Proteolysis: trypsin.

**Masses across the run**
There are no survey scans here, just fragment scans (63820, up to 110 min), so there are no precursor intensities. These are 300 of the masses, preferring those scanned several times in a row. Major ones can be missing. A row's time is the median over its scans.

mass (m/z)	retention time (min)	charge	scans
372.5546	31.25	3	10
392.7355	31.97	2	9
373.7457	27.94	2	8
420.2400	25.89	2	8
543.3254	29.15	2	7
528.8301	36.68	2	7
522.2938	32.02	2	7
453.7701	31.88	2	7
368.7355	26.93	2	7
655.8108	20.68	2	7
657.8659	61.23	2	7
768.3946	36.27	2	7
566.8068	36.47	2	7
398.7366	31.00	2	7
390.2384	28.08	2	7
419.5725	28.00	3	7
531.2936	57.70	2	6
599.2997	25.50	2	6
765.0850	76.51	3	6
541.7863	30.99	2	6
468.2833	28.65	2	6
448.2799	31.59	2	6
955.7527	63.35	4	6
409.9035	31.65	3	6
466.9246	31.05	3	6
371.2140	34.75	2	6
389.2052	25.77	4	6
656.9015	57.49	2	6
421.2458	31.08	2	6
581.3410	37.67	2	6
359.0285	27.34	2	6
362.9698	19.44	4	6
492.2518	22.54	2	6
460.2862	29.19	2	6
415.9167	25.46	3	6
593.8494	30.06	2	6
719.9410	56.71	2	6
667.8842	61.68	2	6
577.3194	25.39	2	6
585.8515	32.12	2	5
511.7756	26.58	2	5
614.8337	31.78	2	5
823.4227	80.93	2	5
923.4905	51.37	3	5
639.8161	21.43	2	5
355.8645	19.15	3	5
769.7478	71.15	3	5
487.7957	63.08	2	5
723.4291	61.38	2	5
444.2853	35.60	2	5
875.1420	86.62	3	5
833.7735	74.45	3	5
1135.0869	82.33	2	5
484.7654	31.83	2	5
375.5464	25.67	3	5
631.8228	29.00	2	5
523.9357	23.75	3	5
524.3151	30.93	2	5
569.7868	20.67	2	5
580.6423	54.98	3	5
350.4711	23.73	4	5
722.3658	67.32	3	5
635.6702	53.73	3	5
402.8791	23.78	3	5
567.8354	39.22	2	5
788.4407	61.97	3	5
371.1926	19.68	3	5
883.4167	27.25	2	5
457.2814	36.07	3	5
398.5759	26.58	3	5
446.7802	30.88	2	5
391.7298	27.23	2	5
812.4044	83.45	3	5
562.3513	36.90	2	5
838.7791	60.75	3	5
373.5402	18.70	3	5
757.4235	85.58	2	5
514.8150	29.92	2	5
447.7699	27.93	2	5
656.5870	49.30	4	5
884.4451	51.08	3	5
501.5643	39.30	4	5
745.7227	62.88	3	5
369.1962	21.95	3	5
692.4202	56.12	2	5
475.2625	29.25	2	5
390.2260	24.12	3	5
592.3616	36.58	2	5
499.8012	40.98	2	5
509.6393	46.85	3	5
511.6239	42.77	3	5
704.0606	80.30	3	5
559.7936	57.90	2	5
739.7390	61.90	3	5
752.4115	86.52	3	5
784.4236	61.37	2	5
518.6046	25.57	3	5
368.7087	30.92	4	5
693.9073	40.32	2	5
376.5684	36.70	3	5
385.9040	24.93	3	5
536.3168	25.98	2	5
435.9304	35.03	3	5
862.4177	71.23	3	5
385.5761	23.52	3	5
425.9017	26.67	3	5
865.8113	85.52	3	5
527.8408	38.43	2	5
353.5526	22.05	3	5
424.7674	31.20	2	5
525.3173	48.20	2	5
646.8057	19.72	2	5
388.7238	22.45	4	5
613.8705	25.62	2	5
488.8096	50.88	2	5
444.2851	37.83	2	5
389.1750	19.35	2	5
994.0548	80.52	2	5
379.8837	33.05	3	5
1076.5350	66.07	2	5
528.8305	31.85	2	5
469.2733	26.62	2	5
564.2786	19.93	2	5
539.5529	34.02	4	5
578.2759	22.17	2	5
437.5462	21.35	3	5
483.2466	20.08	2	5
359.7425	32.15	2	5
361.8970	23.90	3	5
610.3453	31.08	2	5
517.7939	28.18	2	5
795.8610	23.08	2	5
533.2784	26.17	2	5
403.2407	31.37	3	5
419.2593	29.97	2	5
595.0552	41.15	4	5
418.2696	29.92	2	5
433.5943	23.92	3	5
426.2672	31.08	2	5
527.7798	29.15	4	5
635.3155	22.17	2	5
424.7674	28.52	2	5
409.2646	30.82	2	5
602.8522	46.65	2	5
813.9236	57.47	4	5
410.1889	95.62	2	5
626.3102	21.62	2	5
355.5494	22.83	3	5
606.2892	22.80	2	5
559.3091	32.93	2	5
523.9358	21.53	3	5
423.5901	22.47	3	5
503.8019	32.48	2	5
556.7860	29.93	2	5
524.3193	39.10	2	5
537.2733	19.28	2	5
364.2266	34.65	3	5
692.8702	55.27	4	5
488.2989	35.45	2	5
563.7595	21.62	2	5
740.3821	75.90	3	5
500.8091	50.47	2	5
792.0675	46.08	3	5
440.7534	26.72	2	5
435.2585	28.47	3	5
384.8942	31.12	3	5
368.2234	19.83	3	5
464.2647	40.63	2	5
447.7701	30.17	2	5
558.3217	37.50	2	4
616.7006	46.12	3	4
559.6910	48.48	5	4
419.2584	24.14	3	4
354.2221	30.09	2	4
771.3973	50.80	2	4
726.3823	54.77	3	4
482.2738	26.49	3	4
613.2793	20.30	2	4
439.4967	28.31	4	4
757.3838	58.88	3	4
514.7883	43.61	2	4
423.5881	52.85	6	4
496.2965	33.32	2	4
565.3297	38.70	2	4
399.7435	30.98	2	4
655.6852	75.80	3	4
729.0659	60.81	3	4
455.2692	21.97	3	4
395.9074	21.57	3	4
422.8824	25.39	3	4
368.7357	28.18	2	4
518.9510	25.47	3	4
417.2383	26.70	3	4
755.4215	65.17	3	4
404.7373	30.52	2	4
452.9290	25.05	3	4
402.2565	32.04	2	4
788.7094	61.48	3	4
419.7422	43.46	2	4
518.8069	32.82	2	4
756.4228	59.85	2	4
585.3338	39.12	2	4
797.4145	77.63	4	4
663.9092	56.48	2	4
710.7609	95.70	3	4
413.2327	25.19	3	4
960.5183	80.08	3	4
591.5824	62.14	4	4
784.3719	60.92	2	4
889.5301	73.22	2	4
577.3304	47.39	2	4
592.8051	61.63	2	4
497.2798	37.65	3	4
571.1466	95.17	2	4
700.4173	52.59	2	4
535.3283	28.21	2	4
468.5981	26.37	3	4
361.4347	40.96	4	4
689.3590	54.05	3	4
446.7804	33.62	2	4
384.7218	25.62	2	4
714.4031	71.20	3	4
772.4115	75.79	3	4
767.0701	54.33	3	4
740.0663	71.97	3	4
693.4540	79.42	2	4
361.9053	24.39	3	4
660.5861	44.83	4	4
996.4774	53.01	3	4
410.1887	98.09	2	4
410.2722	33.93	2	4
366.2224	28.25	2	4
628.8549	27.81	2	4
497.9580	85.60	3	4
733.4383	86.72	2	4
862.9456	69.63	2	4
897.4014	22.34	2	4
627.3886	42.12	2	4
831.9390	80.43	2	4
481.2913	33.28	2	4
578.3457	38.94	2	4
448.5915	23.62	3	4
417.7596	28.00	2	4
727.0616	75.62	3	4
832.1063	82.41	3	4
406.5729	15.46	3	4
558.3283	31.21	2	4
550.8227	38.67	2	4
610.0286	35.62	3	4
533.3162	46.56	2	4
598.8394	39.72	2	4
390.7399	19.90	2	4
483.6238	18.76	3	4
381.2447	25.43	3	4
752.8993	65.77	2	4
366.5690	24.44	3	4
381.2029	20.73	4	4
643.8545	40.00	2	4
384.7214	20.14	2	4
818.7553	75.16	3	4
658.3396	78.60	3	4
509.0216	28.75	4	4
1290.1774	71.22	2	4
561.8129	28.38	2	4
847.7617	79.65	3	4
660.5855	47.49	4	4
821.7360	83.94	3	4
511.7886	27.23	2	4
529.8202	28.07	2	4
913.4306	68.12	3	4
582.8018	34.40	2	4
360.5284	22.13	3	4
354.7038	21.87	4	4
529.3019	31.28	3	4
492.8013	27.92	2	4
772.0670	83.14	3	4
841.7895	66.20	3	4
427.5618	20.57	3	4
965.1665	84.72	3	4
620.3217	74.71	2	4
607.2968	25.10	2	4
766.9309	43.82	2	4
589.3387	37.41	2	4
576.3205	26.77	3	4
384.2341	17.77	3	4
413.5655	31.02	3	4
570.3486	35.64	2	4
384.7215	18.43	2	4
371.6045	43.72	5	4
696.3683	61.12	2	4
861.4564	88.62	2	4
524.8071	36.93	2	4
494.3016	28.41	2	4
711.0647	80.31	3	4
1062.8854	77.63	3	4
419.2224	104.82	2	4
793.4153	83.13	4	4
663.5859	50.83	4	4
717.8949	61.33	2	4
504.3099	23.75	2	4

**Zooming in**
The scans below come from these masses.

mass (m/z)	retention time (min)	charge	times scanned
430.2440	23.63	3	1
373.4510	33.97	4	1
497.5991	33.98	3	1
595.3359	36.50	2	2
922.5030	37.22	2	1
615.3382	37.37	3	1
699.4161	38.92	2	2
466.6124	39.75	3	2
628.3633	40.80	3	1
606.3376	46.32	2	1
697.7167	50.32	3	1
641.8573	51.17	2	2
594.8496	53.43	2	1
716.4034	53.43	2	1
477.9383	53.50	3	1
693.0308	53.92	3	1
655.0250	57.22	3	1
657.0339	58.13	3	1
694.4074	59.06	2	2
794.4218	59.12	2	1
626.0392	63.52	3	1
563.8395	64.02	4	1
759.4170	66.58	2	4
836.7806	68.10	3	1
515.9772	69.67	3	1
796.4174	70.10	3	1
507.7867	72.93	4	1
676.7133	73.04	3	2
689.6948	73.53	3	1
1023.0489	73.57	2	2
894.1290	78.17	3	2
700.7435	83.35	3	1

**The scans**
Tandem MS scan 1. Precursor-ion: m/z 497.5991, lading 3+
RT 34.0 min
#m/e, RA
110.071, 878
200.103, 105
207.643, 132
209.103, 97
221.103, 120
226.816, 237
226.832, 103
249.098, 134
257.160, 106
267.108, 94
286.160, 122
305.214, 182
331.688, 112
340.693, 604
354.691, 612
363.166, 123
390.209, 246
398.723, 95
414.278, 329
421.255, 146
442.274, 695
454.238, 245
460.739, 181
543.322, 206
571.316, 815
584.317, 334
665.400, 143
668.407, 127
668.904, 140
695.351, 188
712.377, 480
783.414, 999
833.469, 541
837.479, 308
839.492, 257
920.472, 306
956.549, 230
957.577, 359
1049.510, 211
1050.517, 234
Suggested sequence: (tmtpro)-HEHAQYFVR (confidence 0.99)
Annotation: 110.071 (immonium H); 200.103 (internal AQ); 209.103 (internal HA); 249.098 (internal EH-H2O); 257.160 (y2-NH3); 267.108 (internal EH); 286.160 (b2^2); 305.214 (intact tag); 354.691 (b3^2); 363.166 (internal AQY); 390.209 (b4^2); 414.278 (a1); 421.255 (y3); 442.274 (b1); 454.238 (b5^2); 460.739 (y7^2); 543.322 (a2); 571.316 (b2); 584.317 (y4); 695.351 (y5-NH3); 712.377 (y5); 783.414 (y6); 920.472 (y7); 1049.510 (y8); 1050.517 (y8 13C)

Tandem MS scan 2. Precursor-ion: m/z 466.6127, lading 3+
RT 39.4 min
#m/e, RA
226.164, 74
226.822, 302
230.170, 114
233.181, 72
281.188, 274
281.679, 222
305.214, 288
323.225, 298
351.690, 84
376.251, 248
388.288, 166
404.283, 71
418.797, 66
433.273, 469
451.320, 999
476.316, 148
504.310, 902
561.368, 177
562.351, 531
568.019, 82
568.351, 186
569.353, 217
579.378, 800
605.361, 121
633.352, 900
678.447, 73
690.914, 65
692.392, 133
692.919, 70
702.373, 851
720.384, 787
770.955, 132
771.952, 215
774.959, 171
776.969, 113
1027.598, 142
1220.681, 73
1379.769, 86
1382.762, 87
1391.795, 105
Suggested sequence: (tmtpro)-AGAESVQK(tmtpro) (confidence 0.99)
Annotation: 226.164 (y1^2); 281.679 (y2-NH3^2); 305.214 (intact tag); 376.251 (b1); 433.273 (b2); 451.320 (y1); 476.316 (a3); 504.310 (b3); 561.368 (y2-H2O); 562.351 (y2-NH3); 579.378 (y2); 605.361 (a4); 633.352 (b4); 678.447 (y3); 692.392 (a5); 702.373 (b5-H2O); 720.384 (b5)

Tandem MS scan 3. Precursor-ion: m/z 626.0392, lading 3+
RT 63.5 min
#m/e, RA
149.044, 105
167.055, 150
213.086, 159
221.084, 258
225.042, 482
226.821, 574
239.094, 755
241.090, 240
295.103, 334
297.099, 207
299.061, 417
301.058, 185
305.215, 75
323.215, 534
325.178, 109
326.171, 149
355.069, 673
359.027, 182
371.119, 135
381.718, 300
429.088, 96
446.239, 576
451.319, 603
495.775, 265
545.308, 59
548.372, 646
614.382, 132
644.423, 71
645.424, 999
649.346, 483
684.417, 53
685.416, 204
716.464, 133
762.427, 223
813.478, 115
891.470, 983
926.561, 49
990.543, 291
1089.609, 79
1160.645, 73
Suggested sequence: (tmtpro)-SQELEVVAAPPK(tmtpro) (confidence 0.99)
Annotation: 305.215 (intact tag); 323.215 (y3^2); 451.319 (y1); 548.372 (y2); 614.382 (y9^2); 645.424 (y3); 649.346 (b3); 716.464 (y4); 762.427 (b4); 891.470 (b5); 990.543 (b6); 1089.609 (b7); 1160.645 (b8)

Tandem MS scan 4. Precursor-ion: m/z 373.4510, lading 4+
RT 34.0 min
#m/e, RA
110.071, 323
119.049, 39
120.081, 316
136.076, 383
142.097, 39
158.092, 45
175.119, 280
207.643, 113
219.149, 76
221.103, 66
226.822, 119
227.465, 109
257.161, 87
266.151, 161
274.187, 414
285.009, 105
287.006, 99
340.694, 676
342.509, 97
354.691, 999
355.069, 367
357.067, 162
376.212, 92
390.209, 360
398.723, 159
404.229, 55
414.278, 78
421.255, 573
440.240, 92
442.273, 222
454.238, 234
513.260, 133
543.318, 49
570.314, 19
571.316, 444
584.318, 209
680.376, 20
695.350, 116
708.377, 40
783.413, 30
The same neutral mass as scan 1, in a different charge state and at about the same time. The peaks in common include that scan's b1, b2, b3^2, b4^2, b5^2, y3, y4 and y6.
Suggested sequence: (tmtpro)-HEHAQYFVR (confidence 0.99)
Annotation: 110.071 (immonium H); 120.081 (immonium F); 136.076 (immonium Y); 158.092 (y1-NH3); 175.119 (y1); 257.161 (y2-NH3); 274.187 (y2); 354.691 (b3^2); 390.209 (b4^2); 404.229 (y3-NH3); 414.278 (a1); 421.255 (y3); 442.273 (b1); 454.238 (b5^2); 543.318 (a2); 571.316 (b2); 584.318 (y4); 680.376 (a3); 695.350 (y5-NH3); 708.377 (b3); 783.413 (y6)

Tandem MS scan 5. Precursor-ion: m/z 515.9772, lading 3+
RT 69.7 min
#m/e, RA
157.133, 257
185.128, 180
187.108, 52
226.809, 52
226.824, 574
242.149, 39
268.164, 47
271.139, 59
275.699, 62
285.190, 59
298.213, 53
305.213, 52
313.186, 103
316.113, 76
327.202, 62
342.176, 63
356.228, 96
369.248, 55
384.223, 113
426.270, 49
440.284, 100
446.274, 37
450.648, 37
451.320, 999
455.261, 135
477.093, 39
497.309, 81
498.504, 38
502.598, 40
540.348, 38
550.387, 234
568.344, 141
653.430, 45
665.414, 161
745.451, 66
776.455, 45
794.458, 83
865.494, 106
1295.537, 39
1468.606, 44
Suggested sequence: AILAAAGIAEDVK(tmtpro) (confidence 0.99)
Annotation: 157.133 (a2); 185.128 (b2); 242.149 (internal AGI); 271.139 (internal AAAG); 275.699 (y2^2); 298.213 (b3); 305.213 (intact tag); 313.186 (internal AAGI); 316.113 (internal AED); 327.202 (internal LAAA); 369.248 (b4); 440.284 (b5); 451.320 (y1); 540.348 (a7); 550.387 (y2); 568.344 (b7); 665.414 (y3); 794.458 (y4); 865.494 (y5)

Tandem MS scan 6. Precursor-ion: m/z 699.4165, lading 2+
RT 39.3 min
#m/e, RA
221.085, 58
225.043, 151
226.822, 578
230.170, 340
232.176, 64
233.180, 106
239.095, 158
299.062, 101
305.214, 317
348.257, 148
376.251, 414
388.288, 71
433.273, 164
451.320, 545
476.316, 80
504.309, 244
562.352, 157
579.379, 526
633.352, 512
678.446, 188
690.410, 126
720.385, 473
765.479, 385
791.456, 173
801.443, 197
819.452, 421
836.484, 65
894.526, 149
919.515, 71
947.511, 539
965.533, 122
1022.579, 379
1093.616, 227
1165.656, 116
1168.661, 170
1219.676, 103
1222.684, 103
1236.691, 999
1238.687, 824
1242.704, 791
The same neutral mass as scan 2, at another charge and at about the same time. Recurring here: that scan's b1, b2, b3, b4, b5, y1, y2 and y3.
Suggested sequence: (tmtpro)-AGAESVQK(tmtpro) (confidence 0.99)
Annotation: 305.214 (intact tag); 348.257 (a1); 376.251 (b1); 433.273 (b2); 451.320 (y1); 476.316 (a3); 504.309 (b3); 562.352 (y2-NH3); 579.379 (y2); 633.352 (b4); 678.446 (y3); 690.410 (p-H2O^2); 720.385 (b5); 765.479 (y4); 791.456 (a6); 801.443 (b6-H2O); 819.452 (b6); 894.526 (y5); 919.515 (a7); 947.511 (b7); 1022.579 (y7)

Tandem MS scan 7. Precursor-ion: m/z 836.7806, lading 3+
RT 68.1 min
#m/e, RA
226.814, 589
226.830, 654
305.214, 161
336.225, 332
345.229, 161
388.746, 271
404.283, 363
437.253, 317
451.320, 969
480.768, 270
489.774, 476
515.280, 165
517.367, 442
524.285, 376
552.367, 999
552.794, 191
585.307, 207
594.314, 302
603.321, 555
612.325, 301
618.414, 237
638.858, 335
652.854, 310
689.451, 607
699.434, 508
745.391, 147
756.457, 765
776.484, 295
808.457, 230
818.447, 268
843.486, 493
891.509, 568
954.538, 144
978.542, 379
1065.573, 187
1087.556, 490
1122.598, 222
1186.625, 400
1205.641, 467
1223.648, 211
Suggested sequence: (tmtpro)-VITASDSSGTVVDESGFTK(tmtpro) (confidence 0.99)
Annotation: 305.214 (intact tag); 404.283 (b1); 451.320 (y1); 517.367 (b2); 552.367 (y2); 585.307 (y8-NH3^2); 618.414 (b3); 689.451 (b4); 699.434 (y3); 756.457 (y4); 776.484 (b5); 843.486 (y5); 891.509 (b6); 978.542 (b7); 1065.573 (b8); 1087.556 (y7); 1122.598 (b9); 1186.625 (y8); 1205.641 (b10-H2O); 1223.648 (b10)

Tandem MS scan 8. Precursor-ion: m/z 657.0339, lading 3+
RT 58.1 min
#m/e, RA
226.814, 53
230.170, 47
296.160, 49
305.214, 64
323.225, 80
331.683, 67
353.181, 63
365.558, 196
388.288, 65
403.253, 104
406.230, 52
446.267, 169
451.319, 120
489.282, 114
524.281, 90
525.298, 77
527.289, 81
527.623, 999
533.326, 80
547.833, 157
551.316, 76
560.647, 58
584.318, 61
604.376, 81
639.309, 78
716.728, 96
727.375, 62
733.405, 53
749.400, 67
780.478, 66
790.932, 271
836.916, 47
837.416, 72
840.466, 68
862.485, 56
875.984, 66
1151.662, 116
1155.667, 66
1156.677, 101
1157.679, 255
Suggested sequence: (tmtpro)-GYHK(tmtpro)IEEDVAIS (confidence 0.99)
Annotation: 305.214 (intact tag); 331.683 (b3^2); 525.298 (b2); 547.833 (b4^2); 604.376 (b5^2); 790.932 (b8^2); 840.466 (b9^2); 875.984 (b10^2)

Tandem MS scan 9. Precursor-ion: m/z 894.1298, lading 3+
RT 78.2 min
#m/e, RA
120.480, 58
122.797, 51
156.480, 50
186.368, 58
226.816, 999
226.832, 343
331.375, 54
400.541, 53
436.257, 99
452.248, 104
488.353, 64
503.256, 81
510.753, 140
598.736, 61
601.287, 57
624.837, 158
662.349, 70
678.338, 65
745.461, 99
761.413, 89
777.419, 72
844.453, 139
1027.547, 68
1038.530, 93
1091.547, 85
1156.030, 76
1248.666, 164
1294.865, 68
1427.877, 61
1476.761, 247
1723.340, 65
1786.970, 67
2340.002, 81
Suggested sequence: (tmtpro)-M(ox)PEVNEAIPMPLGHGALEIGER (confidence 0.90)
Annotation: 452.248 (b1); 624.837 (y12^2); 678.338 (b3); 777.419 (b4); 844.453 (y8); 1038.530 (y10); 1248.666 (y12); 1476.761 (y14)

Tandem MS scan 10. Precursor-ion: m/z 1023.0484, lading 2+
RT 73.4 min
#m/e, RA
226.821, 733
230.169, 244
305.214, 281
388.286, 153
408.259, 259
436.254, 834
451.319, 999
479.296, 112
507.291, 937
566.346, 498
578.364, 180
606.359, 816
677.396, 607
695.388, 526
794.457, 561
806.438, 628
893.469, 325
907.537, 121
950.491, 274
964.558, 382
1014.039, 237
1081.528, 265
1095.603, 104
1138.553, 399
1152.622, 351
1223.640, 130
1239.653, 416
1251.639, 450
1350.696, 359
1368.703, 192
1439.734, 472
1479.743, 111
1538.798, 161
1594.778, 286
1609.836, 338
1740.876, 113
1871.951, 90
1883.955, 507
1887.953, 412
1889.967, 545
Suggested sequence: (tmtpro)-MAVAESGMGIVEDK(tmtpro) (confidence 0.99)
Annotation: 305.214 (intact tag); 408.259 (a1); 436.254 (b1); 451.319 (y1); 479.296 (a2); 507.291 (b2); 566.346 (y2); 578.364 (a3); 606.359 (b3); 677.396 (b4); 695.388 (y3); 794.457 (y4); 806.438 (b5); 893.469 (b6); 907.537 (y5); 950.491 (b7); 964.558 (y6); 1014.039 (p-H2O^2); 1081.528 (b8); 1095.603 (y7); 1138.553 (b9); 1152.622 (y8); 1223.640 (a10); 1239.653 (y9); 1251.639 (b10); 1350.696 (b11); 1368.703 (y10); 1439.734 (y11); 1479.743 (b12); 1538.798 (y12); 1594.778 (b13); 1609.836 (y13)

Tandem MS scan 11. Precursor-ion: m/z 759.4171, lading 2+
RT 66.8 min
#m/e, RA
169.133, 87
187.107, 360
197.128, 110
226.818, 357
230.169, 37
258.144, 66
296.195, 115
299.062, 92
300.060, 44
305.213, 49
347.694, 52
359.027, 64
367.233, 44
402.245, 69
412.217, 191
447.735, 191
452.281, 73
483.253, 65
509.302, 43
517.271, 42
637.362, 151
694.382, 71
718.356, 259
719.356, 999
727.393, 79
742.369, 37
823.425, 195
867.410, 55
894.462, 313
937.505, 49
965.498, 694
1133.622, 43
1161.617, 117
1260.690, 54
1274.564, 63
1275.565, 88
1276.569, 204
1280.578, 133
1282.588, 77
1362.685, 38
Suggested sequence: unassigned

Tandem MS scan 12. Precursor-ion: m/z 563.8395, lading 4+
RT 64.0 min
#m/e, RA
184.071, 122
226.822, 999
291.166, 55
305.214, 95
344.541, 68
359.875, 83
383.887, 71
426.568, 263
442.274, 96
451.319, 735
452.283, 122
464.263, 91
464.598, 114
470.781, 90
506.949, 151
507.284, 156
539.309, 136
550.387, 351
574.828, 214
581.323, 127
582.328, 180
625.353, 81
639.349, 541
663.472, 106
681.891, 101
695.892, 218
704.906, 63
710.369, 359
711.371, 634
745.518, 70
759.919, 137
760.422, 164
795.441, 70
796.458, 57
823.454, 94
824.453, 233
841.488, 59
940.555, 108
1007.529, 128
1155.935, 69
Suggested sequence: (tmtpro)-GIHTQVHAELQALVK(tmtpro) (confidence 0.99)
Annotation: 305.214 (intact tag); 359.875 (b7^3); 426.568 (b9^3); 451.319 (y1); 464.263 (b10^3); 464.598 (b10^3 13C); 470.781 (b6^2); 506.949 (b11^3); 507.284 (b11^3 13C); 539.309 (b7^2); 550.387 (y2); 574.828 (b8^2); 639.349 (b9^2); 663.472 (y3); 695.892 (b10^2); 759.919 (b11^2); 760.422 (b11^2 13C); 795.441 (b12^2); 824.453 (b5-NH3); 841.488 (b5); 940.555 (b6)

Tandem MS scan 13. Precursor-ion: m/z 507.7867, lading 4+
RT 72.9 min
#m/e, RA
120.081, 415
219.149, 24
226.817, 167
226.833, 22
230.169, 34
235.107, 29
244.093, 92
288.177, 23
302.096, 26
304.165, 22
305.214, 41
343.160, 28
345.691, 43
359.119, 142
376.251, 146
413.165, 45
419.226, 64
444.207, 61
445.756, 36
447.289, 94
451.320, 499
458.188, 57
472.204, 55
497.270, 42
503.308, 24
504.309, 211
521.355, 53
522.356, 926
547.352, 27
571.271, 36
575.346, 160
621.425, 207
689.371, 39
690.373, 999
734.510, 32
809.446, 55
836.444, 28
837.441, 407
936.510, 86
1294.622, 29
Suggested sequence: (tmtpro)-AAGADFVGADDLVAK(tmtpro) (confidence 0.99)
Annotation: 120.081 (immonium F); 244.093 (internal GAD); 302.096 (internal ADD); 304.165 (internal FVG); 305.214 (intact tag); 343.160 (internal VGAD); 359.119 (internal GADD); 376.251 (b1); 447.289 (b2); 451.320 (y1); 504.309 (b3); 522.356 (y2); 547.352 (a4); 575.346 (b4); 621.425 (y3); 690.373 (b5); 734.510 (y4); 809.446 (a6); 837.441 (b6); 936.510 (b7); 1294.622 (b11)

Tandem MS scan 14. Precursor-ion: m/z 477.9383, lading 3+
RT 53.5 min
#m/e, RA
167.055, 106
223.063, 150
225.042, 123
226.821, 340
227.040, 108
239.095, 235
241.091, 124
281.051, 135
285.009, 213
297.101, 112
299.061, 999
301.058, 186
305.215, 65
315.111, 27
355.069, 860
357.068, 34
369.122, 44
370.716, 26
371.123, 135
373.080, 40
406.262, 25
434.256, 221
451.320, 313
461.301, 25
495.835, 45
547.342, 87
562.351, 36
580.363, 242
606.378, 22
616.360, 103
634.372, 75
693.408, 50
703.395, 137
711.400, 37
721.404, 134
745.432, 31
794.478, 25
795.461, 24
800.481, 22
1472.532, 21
Suggested sequence: (tmtpro)-ELSSMEK(tmtpro) (confidence 0.99)
Annotation: 305.215 (intact tag); 406.262 (a1); 434.256 (b1); 451.320 (y1); 547.342 (b2); 562.351 (y2-H2O); 580.363 (y2); 606.378 (a3); 616.360 (b3-H2O); 634.372 (b3); 693.408 (a4); 703.395 (b4-H2O); 711.400 (y3); 721.404 (b4)

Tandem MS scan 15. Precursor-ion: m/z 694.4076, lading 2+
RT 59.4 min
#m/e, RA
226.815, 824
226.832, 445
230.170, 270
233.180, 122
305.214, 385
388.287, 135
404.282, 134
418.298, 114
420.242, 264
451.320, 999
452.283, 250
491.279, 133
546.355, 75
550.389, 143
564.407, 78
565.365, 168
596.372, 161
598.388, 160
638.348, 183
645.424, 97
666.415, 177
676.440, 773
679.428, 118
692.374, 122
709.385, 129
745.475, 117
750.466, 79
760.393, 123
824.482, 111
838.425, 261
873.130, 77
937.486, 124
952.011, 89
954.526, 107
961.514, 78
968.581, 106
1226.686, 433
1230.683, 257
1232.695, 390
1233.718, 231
Suggested sequence: (tmtpro)-DAFAEVK(tmtpro) (confidence 0.99)
Annotation: 305.214 (intact tag); 420.242 (b1); 451.320 (y1); 491.279 (b2); 550.389 (y2); 638.348 (b3); 679.428 (y3); 709.385 (b4); 750.466 (y4); 838.425 (b5); 937.486 (b6); 968.581 (y6)

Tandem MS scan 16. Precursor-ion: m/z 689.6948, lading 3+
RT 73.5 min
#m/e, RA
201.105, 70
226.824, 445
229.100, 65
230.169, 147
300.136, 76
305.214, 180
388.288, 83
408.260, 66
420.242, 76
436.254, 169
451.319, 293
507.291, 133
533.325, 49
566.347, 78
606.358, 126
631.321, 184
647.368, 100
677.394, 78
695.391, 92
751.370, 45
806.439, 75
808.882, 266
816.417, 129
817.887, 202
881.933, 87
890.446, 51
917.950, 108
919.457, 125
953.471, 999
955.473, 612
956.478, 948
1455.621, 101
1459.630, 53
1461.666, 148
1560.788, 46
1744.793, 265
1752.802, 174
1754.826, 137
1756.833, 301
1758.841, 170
Relative to scan 10, this peptide measures about 21.98 Da heavier. The peaks in common include that scan's b1, b2, b3, b4, b5, y1 and y2. Moved by the same mass: that scan's y12 to 1560.788.
Suggested sequence: (tmtpro)-MAVAESGMGIVEDK(tmtpro), carrying a sodium ion in place of a proton (+21.982 Da) at an undetermined site (confidence 0.90)
Annotation: 305.214 (intact tag); 408.260 (a1); 436.254 (b1); 451.319 (y1); 507.291 (b2); 566.347 (y2); 606.358 (b3); 631.321 (y9^2); 677.394 (b4); 806.439 (b5); 816.417 (y13^2); 1560.788 (y12)

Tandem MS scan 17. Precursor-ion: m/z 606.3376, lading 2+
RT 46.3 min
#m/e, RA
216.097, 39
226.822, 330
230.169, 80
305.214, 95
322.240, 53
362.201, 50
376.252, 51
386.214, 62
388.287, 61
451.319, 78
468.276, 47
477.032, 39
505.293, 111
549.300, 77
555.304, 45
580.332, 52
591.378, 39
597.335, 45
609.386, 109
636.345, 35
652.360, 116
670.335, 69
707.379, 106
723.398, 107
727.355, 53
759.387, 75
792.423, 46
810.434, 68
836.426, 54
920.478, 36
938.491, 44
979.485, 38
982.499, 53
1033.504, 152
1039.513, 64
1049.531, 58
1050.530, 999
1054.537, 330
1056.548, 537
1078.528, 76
Suggested sequence: (tmtpro)-AEFASQVR (confidence 0.99)
Annotation: 305.214 (intact tag); 376.252 (b1); 505.293 (b2); 597.335 (p-H2O^2); 652.360 (b3); 707.379 (y6); 723.398 (b4); 792.423 (b5-H2O); 810.434 (b5); 836.426 (y7); 920.478 (b6-H2O); 938.491 (b6)

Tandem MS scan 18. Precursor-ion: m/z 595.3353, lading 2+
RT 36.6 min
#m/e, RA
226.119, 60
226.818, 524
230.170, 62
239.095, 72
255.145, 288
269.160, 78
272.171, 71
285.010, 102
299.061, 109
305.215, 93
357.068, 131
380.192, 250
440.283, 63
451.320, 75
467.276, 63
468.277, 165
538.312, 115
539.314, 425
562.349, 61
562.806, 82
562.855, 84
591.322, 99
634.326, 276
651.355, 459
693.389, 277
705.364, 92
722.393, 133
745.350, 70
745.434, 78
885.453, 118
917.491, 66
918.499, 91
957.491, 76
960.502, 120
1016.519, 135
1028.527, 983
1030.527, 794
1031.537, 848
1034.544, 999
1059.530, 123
Suggested sequence: (tmtpro)-YAPGPQPR (confidence 0.98)
Annotation: 226.119 (internal APG); 255.145 (y2-NH3); 272.171 (y2); 305.215 (intact tag); 380.192 (internal PGPQ); 440.283 (a1); 468.277 (b1); 539.314 (b2); 634.326 (y6-NH3); 651.355 (y6); 693.389 (b4); 705.364 (y7-NH3); 722.393 (y7); 918.499 (b6)

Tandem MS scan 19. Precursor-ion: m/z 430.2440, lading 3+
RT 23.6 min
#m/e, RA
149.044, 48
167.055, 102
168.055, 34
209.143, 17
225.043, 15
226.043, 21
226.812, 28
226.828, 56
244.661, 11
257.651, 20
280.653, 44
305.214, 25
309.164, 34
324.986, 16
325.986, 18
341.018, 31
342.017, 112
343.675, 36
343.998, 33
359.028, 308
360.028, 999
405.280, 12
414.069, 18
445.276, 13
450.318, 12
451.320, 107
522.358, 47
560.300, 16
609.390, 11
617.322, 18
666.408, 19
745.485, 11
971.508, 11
Suggested sequence: (tmtpro)-M(ox)GNGSAK(tmtpro) (confidence 0.90)
Annotation: 305.214 (intact tag); 445.276 (b2-CH4SO); 451.320 (y1); 522.358 (y2); 609.390 (y3); 666.408 (y4)

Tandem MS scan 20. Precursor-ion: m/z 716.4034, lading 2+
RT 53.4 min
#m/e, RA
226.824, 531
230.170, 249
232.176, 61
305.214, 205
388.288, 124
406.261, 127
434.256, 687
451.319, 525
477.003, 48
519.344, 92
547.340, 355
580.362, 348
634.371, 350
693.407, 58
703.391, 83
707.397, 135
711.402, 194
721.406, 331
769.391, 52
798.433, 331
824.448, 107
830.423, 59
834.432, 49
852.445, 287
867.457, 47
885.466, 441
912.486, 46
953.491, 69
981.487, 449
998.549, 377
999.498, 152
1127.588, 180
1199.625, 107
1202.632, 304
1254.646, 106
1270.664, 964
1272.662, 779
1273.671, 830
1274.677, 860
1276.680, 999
The same neutral mass as scan 14, in a different charge state and at about the same time. The peaks in common include that scan's b1, b2, b3, b4, y1, y2 and y3.
Suggested sequence: (tmtpro)-ELSSMEK(tmtpro) (confidence 0.99)
Annotation: 305.214 (intact tag); 406.261 (a1); 434.256 (b1); 451.319 (y1); 519.344 (a2); 547.340 (b2); 580.362 (y2); 634.371 (b3); 693.407 (a4); 703.391 (b4-H2O); 707.397 (p-H2O^2); 711.402 (y3); 721.406 (b4); 798.433 (y4); 824.448 (a5); 834.432 (b5-H2O); 852.445 (b5); 867.457 (y5-H2O); 885.466 (y5); 953.491 (a6); 981.487 (b6); 998.549 (y6)

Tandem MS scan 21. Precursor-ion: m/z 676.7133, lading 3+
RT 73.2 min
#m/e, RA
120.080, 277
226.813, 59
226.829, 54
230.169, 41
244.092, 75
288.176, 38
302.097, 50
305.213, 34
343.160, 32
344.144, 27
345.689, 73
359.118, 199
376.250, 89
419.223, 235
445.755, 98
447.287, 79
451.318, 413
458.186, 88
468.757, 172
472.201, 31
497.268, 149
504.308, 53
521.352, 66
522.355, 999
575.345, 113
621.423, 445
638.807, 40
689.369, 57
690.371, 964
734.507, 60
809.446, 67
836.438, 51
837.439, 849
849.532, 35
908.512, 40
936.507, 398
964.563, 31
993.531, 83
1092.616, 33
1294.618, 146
Same neutral mass as scan 13, at another charge and at about the same time. The peaks in common include that scan's b5, b6, b7, b11, y1, y2, y3 and y4.
Suggested sequence: (tmtpro)-AAGADFVGADDLVAK(tmtpro) (confidence 0.99)
Annotation: 120.080 (immonium F); 244.092 (internal GAD); 302.097 (internal ADD); 305.213 (intact tag); 343.160 (internal VGAD); 344.144 (internal DDL); 359.118 (internal GADD); 376.250 (b1); 447.287 (b2); 451.318 (y1); 504.308 (b3); 522.355 (y2); 575.345 (b4); 621.423 (y3); 690.371 (b5); 734.507 (y4); 809.446 (a6); 837.439 (b6); 849.532 (y5); 908.512 (a7); 936.507 (b7); 964.563 (y6); 993.531 (b8); 1092.616 (y8); 1294.618 (b11)

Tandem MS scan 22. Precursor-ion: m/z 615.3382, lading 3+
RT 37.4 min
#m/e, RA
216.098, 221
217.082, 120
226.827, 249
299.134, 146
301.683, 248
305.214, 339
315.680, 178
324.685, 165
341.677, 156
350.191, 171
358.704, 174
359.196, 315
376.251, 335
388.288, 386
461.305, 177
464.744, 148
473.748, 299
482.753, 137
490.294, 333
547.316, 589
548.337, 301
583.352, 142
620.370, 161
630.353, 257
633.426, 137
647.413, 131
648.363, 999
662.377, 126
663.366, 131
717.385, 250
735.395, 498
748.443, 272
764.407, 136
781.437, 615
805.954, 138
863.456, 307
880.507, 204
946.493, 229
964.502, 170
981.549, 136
Suggested sequence: (tmtpro)-ANGTSQTVK(tmtpro)DNT (confidence 0.99)
Annotation: 216.098 (y2-H2O); 217.082 (y2-NH3); 305.214 (intact tag); 376.251 (b1); 490.294 (b2); 547.316 (b3); 548.337 (internal K(tmtpro)D); 620.370 (a4); 630.353 (b4-H2O); 633.426 (internal TVK(tmtpro)); 648.363 (b4); 662.377 (internal K(tmtpro)DN); 717.385 (b5-H2O); 735.395 (b5); 748.443 (b9^2); 764.407 (y4-NH3); 781.437 (y4); 805.954 (b10^2); 863.456 (b6); 880.507 (y5); 946.493 (b7-H2O); 964.502 (b7); 981.549 (y6)

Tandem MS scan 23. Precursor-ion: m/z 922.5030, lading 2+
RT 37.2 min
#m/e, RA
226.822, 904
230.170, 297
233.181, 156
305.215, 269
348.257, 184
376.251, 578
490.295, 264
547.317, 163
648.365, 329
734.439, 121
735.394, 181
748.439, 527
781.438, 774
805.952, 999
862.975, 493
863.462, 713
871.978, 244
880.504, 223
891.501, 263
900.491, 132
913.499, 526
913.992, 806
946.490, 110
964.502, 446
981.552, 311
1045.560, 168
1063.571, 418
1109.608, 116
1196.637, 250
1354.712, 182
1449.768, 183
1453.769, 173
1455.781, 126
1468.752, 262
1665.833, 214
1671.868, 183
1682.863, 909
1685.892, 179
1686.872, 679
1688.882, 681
The same neutral mass as scan 22, at another charge and at about the same time. Recurring here: that scan's b5, b6, b7, b9^2, b10^2, y4, y5 and y6.
Suggested sequence: (tmtpro)-ANGTSQTVK(tmtpro)DNT (confidence 0.99)
Annotation: 305.215 (intact tag); 348.257 (a1); 376.251 (b1); 490.295 (b2); 547.317 (b3); 648.365 (b4); 735.394 (b5); 748.439 (b9^2); 781.438 (y4); 805.952 (b10^2); 862.975 (b11^2); 863.462 (b6); 880.504 (y5); 913.499 (p-H2O^2); 913.992 (p-NH3^2); 946.490 (b7-H2O); 964.502 (b7); 981.552 (y6); 1045.560 (b8-H2O); 1063.571 (b8); 1109.608 (y7); 1196.637 (y8); 1354.712 (y10); 1468.752 (y11)

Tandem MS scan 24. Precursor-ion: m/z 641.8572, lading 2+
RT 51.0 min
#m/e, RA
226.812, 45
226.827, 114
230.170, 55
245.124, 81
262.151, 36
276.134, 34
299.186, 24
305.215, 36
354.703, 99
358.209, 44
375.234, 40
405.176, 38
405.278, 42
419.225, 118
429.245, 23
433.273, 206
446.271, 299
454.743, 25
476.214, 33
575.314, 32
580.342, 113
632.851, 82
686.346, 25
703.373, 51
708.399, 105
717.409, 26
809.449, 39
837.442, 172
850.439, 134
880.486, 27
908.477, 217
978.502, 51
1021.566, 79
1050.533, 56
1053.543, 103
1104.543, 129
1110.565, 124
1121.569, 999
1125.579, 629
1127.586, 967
Suggested sequence: (tmtpro)-QFQEALSR (confidence 0.99)
Annotation: 245.124 (y2-NH3); 262.151 (y2); 305.215 (intact tag); 358.209 (y3-NH3); 375.234 (y3); 405.176 (internal FQE); 405.278 (a1); 429.245 (y4-NH3); 433.273 (b1); 446.271 (y4); 476.214 (internal FQEA); 575.314 (y5); 580.342 (b2); 632.851 (p-H2O^2); 686.346 (y6-NH3); 703.373 (y6); 708.399 (b3); 809.449 (a4); 837.442 (b4); 850.439 (y7); 880.486 (a5); 908.477 (b5); 1021.566 (b6)

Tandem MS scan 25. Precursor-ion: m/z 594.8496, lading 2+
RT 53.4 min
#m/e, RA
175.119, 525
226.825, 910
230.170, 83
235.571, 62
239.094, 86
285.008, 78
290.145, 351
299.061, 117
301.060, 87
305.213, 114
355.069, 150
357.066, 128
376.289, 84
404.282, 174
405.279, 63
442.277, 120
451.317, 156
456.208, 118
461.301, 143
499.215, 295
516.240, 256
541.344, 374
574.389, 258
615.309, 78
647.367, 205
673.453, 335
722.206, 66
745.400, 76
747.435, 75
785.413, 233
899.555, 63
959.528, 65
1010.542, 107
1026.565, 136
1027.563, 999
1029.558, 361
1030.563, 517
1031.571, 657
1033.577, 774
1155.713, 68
Suggested sequence: (tmtpro)-VGLVPEDR (confidence 0.99)
Annotation: 175.119 (y1); 290.145 (y2); 305.213 (intact tag); 376.289 (a1); 404.282 (b1); 461.301 (b2); 499.215 (y4-NH3); 516.240 (y4); 574.389 (b3); 615.309 (y5); 673.453 (b4); 785.413 (y7); 899.555 (b6)

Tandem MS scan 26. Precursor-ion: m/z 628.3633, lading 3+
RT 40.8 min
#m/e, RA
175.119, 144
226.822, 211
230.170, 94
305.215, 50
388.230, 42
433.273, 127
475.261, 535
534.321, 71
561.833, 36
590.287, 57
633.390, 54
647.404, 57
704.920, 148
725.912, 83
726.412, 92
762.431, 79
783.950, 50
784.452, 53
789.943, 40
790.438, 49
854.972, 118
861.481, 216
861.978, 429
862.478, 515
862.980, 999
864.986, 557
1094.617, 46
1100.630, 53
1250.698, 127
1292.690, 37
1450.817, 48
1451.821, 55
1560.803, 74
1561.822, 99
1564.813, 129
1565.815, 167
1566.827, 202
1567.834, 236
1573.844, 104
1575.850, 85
Suggested sequence: (tmtpro)-QTVEVK(tmtpro)DSAAAR (confidence 0.99)
Annotation: 175.119 (y1); 305.215 (intact tag); 388.230 (y4); 433.273 (b1); 475.261 (y5); 534.321 (b2); 590.287 (y6); 633.390 (b3); 647.404 (b6^2); 704.920 (b7^2); 725.912 (y11^2); 726.412 (y11^2 13C); 762.431 (b4); 783.950 (b9^2); 784.452 (b9^2 13C); 1250.698 (y9); 1450.817 (y11); 1451.821 (y11 13C)

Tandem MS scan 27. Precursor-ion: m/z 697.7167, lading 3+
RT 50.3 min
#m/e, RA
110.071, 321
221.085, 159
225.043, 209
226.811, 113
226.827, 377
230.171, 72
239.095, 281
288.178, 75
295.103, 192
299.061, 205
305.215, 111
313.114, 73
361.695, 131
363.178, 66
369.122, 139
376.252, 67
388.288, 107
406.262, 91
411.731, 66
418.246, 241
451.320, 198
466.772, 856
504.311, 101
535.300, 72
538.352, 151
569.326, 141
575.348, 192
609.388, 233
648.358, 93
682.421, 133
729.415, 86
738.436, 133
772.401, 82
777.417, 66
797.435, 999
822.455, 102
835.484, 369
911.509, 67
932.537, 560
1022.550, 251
Suggested sequence: (tmtpro)-TYIDPQHPPEASK(tmtpro) (confidence 0.99)
Annotation: 110.071 (immonium H); 305.215 (intact tag); 363.178 (internal PQH); 406.262 (b1); 418.246 (y5^2); 451.320 (y1); 466.772 (y6^2); 535.300 (y7^2); 538.352 (y2); 569.326 (b2); 609.388 (y3); 738.436 (y4); 797.435 (b4); 835.484 (y5); 932.537 (y6); 1022.550 (b6)

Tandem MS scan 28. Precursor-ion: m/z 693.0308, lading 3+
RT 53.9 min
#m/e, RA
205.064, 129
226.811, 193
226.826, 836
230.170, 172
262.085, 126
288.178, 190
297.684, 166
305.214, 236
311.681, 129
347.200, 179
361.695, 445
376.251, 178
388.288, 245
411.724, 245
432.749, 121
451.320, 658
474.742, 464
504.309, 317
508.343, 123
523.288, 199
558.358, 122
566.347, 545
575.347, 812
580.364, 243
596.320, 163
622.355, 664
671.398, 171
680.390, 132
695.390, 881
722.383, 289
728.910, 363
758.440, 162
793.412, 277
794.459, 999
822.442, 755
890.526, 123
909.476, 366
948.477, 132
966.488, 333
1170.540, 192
Relative to scan 10, the neutral mass is about 31.99 Da heavier. The peaks in common include that scan's y1, y2, y3 and y4. Moved by the same mass: scan 10's b9 to 1170.540.
Suggested sequence: (tmtpro)-M(ox)AVAESGM(ox)GIVEDK(tmtpro) (confidence 0.99)
Annotation: 205.064 (internal GM(ox)); 262.085 (internal GM(ox)G); 305.214 (intact tag); 451.320 (y1); 523.288 (b2); 558.358 (b3-CH4SO); 566.347 (y2); 622.355 (b3); 695.390 (y3); 758.440 (b5-CH4SO); 794.459 (y4); 822.442 (b5); 909.476 (b6); 948.477 (b7-H2O); 966.488 (b7); 1170.540 (b9)

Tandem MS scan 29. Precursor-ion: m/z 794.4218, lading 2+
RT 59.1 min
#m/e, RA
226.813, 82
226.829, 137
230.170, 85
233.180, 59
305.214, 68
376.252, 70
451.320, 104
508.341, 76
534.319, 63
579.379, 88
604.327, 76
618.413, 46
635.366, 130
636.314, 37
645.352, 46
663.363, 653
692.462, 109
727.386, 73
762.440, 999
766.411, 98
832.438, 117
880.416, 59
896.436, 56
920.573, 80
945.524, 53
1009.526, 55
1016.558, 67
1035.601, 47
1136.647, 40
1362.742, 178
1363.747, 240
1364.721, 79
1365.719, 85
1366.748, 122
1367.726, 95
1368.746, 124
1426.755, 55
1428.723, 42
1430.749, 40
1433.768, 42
Suggested sequence: (tmtpro)-SIIYEEM(ox)LNR (confidence 0.60)
Annotation: 305.214 (intact tag); 618.413 (b3)
Probably mixed in: (tmtpro)-M(ox)TDLDLAGK(tmtpro)/2 at m/z 794.45, with 451.320 (y1); 508.341 (y2); 579.379 (y3); 692.462 (y4); 896.436 (b5); 920.573 (y6); 1009.526 (b6); 1035.601 (y7); 1136.647 (y8)

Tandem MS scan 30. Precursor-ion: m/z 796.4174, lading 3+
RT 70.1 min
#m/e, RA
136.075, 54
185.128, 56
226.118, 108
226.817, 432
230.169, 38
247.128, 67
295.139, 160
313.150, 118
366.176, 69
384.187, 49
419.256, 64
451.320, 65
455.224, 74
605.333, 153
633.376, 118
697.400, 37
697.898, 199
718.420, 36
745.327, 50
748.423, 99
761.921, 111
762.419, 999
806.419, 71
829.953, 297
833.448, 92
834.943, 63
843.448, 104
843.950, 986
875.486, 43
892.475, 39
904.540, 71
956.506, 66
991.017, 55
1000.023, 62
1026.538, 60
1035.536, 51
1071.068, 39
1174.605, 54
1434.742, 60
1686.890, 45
Suggested sequence: (tmtpro)-NWIDK(tmtpro)EEYPQSAAID (confidence 0.99)
Annotation: 136.075 (immonium Y); 185.128 (internal AI); 226.118 (internal PQ); 247.128 (y2); 295.139 (internal PQS-H2O); 313.150 (internal PQS); 384.187 (internal PQSA); 419.256 (b1); 455.224 (internal PQSAA); 605.333 (b2); 633.376 (b5^2); 697.898 (b6^2); 718.420 (b3); 762.419 (b7^2); 806.419 (internal DK(tmtpro)EE); 833.448 (b4); 834.943 (b8-H2O^2); 843.950 (b8^2); 892.475 (b9^2); 956.506 (b10^2); 991.017 (b11-H2O^2); 1000.023 (b11^2); 1026.538 (b12-H2O^2); 1035.536 (b12^2); 1071.068 (b13^2); 1686.890 (b8)

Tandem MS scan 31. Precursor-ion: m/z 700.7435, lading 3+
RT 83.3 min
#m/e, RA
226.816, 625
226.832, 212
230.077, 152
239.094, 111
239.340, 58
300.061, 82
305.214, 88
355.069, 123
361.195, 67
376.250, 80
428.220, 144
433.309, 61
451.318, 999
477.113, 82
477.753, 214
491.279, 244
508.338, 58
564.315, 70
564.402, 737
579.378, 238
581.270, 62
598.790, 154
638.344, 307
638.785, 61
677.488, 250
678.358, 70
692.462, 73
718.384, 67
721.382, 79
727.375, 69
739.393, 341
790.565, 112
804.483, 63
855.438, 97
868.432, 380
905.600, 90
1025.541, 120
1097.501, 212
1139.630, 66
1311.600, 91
Suggested sequence: (tmtpro)-QMYQVAIQAAIGAK(tmtpro) (confidence 0.99)
Annotation: 305.214 (intact tag); 433.309 (y1-H2O); 451.318 (y1); 564.315 (b2); 579.378 (y3); 692.462 (y4); 727.375 (b3); 855.438 (b4); 1025.541 (b6)

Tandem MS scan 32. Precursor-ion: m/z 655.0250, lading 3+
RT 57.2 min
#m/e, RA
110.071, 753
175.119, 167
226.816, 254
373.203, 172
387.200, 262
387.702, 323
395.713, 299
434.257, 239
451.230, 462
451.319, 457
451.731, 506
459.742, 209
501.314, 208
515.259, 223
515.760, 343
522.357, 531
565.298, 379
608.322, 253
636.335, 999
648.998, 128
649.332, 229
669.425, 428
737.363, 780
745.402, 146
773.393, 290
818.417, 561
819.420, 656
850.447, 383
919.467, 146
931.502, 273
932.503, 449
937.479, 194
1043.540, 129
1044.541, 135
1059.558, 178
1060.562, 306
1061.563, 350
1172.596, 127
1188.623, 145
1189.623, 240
Suggested sequence: (tmtpro)-TSDELSQTQFAK(tmtpro) (confidence 0.99)
Annotation: 451.319 (y1); 522.357 (y2); 608.322 (b3); 669.425 (y3); 737.363 (b4); 850.447 (b5); 919.467 (b6-H2O); 937.479 (b6)
Probably mixed in: (tmtpro)-EMAHQQIGMEVLNR/3 at m/z 654.01, with 175.119 (y1); 501.314 (y4); 565.298 (b2); 636.335 (b3); 773.393 (b4); 818.417 (y7); 931.502 (y8); 1059.558 (y9)

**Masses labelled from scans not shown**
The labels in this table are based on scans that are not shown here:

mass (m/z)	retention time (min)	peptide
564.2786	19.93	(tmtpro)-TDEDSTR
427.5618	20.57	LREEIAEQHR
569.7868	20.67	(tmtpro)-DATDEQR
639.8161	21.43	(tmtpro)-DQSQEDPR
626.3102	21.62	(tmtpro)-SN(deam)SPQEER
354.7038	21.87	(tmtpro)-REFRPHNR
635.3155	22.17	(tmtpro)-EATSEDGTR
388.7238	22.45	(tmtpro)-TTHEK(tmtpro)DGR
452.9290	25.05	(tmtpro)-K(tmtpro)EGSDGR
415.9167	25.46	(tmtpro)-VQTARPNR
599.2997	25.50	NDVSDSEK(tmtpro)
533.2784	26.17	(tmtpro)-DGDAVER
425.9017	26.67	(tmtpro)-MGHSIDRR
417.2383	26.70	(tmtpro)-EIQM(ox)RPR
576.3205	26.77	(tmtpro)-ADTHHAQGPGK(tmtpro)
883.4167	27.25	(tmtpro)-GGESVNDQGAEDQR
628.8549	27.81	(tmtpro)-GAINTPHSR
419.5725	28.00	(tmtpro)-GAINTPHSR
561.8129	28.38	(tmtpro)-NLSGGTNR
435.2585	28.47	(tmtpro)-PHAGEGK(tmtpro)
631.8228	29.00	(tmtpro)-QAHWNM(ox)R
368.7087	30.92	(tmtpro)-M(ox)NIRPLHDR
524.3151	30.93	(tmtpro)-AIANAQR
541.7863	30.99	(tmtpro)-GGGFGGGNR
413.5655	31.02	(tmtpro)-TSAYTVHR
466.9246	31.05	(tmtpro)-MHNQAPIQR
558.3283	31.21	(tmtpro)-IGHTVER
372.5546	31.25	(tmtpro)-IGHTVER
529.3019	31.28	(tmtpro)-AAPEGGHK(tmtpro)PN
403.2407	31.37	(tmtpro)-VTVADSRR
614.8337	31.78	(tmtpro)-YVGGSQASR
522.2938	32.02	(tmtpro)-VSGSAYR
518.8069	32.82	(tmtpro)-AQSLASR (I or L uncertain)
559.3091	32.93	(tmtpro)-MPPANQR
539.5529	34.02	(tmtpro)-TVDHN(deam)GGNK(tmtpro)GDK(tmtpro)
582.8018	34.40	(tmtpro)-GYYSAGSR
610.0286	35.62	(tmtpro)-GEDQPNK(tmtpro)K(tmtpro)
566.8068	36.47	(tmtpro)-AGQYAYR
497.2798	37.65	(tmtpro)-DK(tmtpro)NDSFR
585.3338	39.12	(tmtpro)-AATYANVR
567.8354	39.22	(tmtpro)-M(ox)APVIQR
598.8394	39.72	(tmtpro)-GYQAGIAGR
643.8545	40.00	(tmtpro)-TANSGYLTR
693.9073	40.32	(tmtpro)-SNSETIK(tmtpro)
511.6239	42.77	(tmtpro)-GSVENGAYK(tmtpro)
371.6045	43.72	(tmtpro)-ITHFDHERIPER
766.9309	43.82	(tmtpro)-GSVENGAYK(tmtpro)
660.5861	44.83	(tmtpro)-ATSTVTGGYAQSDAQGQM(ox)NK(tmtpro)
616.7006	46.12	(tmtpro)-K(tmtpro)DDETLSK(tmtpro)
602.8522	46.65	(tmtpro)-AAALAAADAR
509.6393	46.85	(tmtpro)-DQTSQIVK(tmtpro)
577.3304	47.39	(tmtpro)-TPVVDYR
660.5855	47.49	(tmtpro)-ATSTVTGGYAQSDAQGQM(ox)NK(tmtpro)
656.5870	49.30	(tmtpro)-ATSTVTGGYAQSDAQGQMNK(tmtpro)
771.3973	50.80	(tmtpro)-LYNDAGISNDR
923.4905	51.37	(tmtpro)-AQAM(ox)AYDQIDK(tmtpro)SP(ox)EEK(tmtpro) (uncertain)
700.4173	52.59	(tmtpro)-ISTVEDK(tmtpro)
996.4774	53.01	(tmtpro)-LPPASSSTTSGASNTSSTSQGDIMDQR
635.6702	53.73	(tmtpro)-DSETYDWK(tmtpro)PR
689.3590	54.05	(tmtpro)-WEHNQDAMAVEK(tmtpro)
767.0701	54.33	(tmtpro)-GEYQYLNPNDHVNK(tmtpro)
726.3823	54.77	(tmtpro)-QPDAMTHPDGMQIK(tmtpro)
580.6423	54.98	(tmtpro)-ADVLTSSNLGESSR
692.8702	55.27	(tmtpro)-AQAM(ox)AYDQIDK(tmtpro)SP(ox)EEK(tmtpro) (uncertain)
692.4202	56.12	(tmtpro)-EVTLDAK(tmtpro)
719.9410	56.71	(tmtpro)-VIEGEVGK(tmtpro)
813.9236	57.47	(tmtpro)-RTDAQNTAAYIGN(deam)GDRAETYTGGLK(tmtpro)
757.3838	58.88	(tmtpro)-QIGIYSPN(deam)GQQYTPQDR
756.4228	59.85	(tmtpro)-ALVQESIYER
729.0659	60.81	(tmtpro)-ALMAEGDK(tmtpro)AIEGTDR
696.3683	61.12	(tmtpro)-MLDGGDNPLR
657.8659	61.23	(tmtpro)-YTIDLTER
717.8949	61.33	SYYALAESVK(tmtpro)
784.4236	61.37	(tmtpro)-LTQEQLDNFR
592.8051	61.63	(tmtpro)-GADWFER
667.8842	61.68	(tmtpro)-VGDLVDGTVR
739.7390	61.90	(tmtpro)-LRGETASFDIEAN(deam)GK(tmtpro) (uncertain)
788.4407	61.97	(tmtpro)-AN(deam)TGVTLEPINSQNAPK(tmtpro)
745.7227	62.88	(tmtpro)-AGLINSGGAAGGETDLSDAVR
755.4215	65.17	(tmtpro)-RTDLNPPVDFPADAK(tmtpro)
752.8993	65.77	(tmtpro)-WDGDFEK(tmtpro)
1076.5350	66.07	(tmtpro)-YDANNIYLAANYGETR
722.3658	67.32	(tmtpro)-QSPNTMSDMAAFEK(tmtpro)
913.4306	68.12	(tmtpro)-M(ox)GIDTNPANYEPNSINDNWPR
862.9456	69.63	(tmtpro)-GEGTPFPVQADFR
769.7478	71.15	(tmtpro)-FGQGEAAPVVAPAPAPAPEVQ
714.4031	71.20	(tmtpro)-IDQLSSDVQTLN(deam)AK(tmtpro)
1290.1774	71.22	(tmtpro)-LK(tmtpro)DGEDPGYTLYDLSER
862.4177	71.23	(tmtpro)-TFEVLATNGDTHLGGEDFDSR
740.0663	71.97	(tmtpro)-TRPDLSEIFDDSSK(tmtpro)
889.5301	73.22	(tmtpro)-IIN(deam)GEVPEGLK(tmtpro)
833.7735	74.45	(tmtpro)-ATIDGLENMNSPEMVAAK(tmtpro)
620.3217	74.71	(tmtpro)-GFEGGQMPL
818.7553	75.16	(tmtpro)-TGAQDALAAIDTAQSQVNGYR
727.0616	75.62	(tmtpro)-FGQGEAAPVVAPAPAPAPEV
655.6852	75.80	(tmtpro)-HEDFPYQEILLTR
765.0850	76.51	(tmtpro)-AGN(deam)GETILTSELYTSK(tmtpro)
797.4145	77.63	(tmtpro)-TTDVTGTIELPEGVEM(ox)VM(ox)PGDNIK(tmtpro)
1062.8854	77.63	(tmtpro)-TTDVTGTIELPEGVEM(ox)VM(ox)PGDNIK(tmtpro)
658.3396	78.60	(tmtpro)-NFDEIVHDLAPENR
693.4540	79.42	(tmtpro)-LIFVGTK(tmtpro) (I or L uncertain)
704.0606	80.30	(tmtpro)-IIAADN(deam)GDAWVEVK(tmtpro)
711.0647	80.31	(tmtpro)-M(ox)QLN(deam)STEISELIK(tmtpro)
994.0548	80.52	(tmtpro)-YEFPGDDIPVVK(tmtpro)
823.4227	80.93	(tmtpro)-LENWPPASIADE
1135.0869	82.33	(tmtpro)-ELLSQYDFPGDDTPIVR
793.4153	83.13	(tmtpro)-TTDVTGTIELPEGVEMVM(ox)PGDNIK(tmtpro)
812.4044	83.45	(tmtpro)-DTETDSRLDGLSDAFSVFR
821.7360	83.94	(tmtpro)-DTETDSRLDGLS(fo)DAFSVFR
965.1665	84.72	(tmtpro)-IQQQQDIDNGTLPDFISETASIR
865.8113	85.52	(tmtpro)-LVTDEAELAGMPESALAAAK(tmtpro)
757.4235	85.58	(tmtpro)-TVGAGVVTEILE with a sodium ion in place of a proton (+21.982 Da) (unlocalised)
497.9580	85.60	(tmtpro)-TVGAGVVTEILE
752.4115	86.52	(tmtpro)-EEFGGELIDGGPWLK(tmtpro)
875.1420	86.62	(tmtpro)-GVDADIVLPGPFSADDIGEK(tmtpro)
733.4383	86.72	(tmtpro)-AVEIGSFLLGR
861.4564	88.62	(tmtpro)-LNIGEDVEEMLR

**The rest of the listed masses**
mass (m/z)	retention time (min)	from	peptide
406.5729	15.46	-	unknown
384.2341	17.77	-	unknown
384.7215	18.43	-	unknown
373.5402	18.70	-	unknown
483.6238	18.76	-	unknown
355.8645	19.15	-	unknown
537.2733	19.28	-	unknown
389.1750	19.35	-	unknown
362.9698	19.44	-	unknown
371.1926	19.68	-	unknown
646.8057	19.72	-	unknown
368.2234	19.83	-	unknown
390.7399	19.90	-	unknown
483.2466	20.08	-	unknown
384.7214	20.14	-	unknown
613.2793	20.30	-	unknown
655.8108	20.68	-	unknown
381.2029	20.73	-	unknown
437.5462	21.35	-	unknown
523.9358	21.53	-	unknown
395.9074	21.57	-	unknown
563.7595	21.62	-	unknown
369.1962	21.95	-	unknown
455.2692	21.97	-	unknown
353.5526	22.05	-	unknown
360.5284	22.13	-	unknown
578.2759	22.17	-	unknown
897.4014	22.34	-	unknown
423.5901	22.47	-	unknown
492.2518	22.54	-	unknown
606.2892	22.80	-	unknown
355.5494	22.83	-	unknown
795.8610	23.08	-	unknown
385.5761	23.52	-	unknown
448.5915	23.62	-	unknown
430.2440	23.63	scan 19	(tmtpro)-M(ox)GNGSAK(tmtpro)
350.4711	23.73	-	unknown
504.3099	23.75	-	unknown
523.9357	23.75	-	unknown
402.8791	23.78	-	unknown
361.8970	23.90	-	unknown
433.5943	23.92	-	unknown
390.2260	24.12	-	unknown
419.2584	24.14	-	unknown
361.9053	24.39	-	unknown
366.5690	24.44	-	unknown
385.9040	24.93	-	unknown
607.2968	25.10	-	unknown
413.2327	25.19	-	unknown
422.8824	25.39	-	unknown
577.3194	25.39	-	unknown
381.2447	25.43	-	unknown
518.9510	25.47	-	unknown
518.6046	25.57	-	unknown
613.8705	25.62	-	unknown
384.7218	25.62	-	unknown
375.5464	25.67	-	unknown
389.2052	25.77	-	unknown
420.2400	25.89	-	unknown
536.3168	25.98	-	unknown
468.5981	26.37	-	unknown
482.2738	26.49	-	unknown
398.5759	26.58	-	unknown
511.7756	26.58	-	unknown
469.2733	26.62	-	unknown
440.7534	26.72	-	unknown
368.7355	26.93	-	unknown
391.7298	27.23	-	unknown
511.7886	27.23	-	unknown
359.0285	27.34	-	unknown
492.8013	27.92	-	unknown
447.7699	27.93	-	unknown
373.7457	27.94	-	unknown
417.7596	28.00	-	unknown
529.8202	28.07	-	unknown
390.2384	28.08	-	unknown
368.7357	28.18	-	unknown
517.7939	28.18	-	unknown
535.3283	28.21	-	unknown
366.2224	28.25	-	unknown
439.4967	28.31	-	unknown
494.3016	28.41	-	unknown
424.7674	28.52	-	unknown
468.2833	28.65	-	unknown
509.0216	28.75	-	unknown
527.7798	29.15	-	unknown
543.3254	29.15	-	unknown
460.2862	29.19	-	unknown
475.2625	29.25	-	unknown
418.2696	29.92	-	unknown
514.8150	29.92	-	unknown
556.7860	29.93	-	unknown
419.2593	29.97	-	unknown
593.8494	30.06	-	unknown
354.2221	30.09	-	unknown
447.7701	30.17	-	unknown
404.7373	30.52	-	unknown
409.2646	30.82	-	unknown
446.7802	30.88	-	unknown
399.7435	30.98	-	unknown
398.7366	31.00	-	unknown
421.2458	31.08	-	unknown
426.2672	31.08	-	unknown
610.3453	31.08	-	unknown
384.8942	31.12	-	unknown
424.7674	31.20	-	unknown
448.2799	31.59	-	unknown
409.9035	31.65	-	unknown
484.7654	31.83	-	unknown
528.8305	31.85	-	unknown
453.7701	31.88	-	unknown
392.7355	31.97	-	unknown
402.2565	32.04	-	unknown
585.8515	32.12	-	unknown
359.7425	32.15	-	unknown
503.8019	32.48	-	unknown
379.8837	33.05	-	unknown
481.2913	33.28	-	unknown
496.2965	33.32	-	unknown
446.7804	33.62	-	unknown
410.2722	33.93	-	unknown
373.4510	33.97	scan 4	(tmtpro)-HEHAQYFVR
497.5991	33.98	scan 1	(tmtpro)-HEHAQYFVR
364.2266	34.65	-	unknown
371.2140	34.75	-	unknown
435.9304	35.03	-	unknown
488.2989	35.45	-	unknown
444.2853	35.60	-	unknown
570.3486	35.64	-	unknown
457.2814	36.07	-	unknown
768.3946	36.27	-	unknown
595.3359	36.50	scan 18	(tmtpro)-YAPGPQPR
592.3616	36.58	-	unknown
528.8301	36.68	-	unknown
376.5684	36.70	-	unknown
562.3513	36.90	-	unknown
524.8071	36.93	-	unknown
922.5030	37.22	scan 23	(tmtpro)-ANGTSQTVK(tmtpro)DNT
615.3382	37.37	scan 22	(tmtpro)-ANGTSQTVK(tmtpro)DNT
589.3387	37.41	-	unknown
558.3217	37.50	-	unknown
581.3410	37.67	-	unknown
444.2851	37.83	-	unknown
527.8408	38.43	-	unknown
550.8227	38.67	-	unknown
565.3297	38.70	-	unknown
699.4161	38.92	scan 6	(tmtpro)-AGAESVQK(tmtpro)
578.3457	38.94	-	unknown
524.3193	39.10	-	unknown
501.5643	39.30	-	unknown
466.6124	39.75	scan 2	(tmtpro)-AGAESVQK(tmtpro)
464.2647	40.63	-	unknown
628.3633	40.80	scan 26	(tmtpro)-QTVEVK(tmtpro)DSAAAR
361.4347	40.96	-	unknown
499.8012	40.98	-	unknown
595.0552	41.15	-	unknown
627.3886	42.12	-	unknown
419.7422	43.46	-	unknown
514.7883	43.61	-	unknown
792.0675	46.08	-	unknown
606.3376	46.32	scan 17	(tmtpro)-AEFASQVR
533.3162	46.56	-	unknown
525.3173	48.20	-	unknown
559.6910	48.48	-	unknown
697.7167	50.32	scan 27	(tmtpro)-TYIDPQHPPEASK(tmtpro)
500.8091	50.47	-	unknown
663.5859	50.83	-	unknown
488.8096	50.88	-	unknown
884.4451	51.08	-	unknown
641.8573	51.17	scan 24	(tmtpro)-QFQEALSR
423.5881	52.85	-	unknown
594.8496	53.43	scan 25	(tmtpro)-VGLVPEDR
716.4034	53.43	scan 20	(tmtpro)-ELSSMEK(tmtpro)
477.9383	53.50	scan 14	(tmtpro)-ELSSMEK(tmtpro)
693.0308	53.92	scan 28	(tmtpro)-M(ox)AVAESGM(ox)GIVEDK(tmtpro)
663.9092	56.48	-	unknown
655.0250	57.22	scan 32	(tmtpro)-TSDELSQTQFAK(tmtpro)
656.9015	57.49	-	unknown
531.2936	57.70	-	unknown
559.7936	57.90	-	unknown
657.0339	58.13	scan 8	(tmtpro)-GYHK(tmtpro)IEEDVAIS
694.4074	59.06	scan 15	(tmtpro)-DAFAEVK(tmtpro)
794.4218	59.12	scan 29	(tmtpro)-SIIYEEM(ox)LNR (uncertain)
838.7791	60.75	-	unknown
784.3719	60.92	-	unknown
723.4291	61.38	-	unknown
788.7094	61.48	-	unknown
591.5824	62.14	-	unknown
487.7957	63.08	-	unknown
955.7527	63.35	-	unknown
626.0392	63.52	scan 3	(tmtpro)-SQELEVVAAPPK(tmtpro)
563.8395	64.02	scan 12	(tmtpro)-GIHTQVHAELQALVK(tmtpro)
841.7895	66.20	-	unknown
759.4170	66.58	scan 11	unknown
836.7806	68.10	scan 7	(tmtpro)-VITASDSSGTVVDESGFTK(tmtpro)
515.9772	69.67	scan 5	AILAAAGIAEDVK(tmtpro)
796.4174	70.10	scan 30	(tmtpro)-NWIDK(tmtpro)EEYPQSAAID
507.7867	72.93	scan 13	(tmtpro)-AAGADFVGADDLVAK(tmtpro)
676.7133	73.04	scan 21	(tmtpro)-AAGADFVGADDLVAK(tmtpro)
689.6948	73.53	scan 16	(tmtpro)-MAVAESGMGIVEDK(tmtpro) and a sodium ion in place of a proton (+21.982 Da), position not fixed by the fragments
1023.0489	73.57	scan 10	(tmtpro)-MAVAESGMGIVEDK(tmtpro)
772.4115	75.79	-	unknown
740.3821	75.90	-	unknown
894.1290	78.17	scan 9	(tmtpro)-M(ox)PEVNEAIPMPLGHGALEIGER
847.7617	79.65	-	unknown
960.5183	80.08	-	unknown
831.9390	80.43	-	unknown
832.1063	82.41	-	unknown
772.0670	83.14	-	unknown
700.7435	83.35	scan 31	(tmtpro)-QMYQVAIQAAIGAK(tmtpro)
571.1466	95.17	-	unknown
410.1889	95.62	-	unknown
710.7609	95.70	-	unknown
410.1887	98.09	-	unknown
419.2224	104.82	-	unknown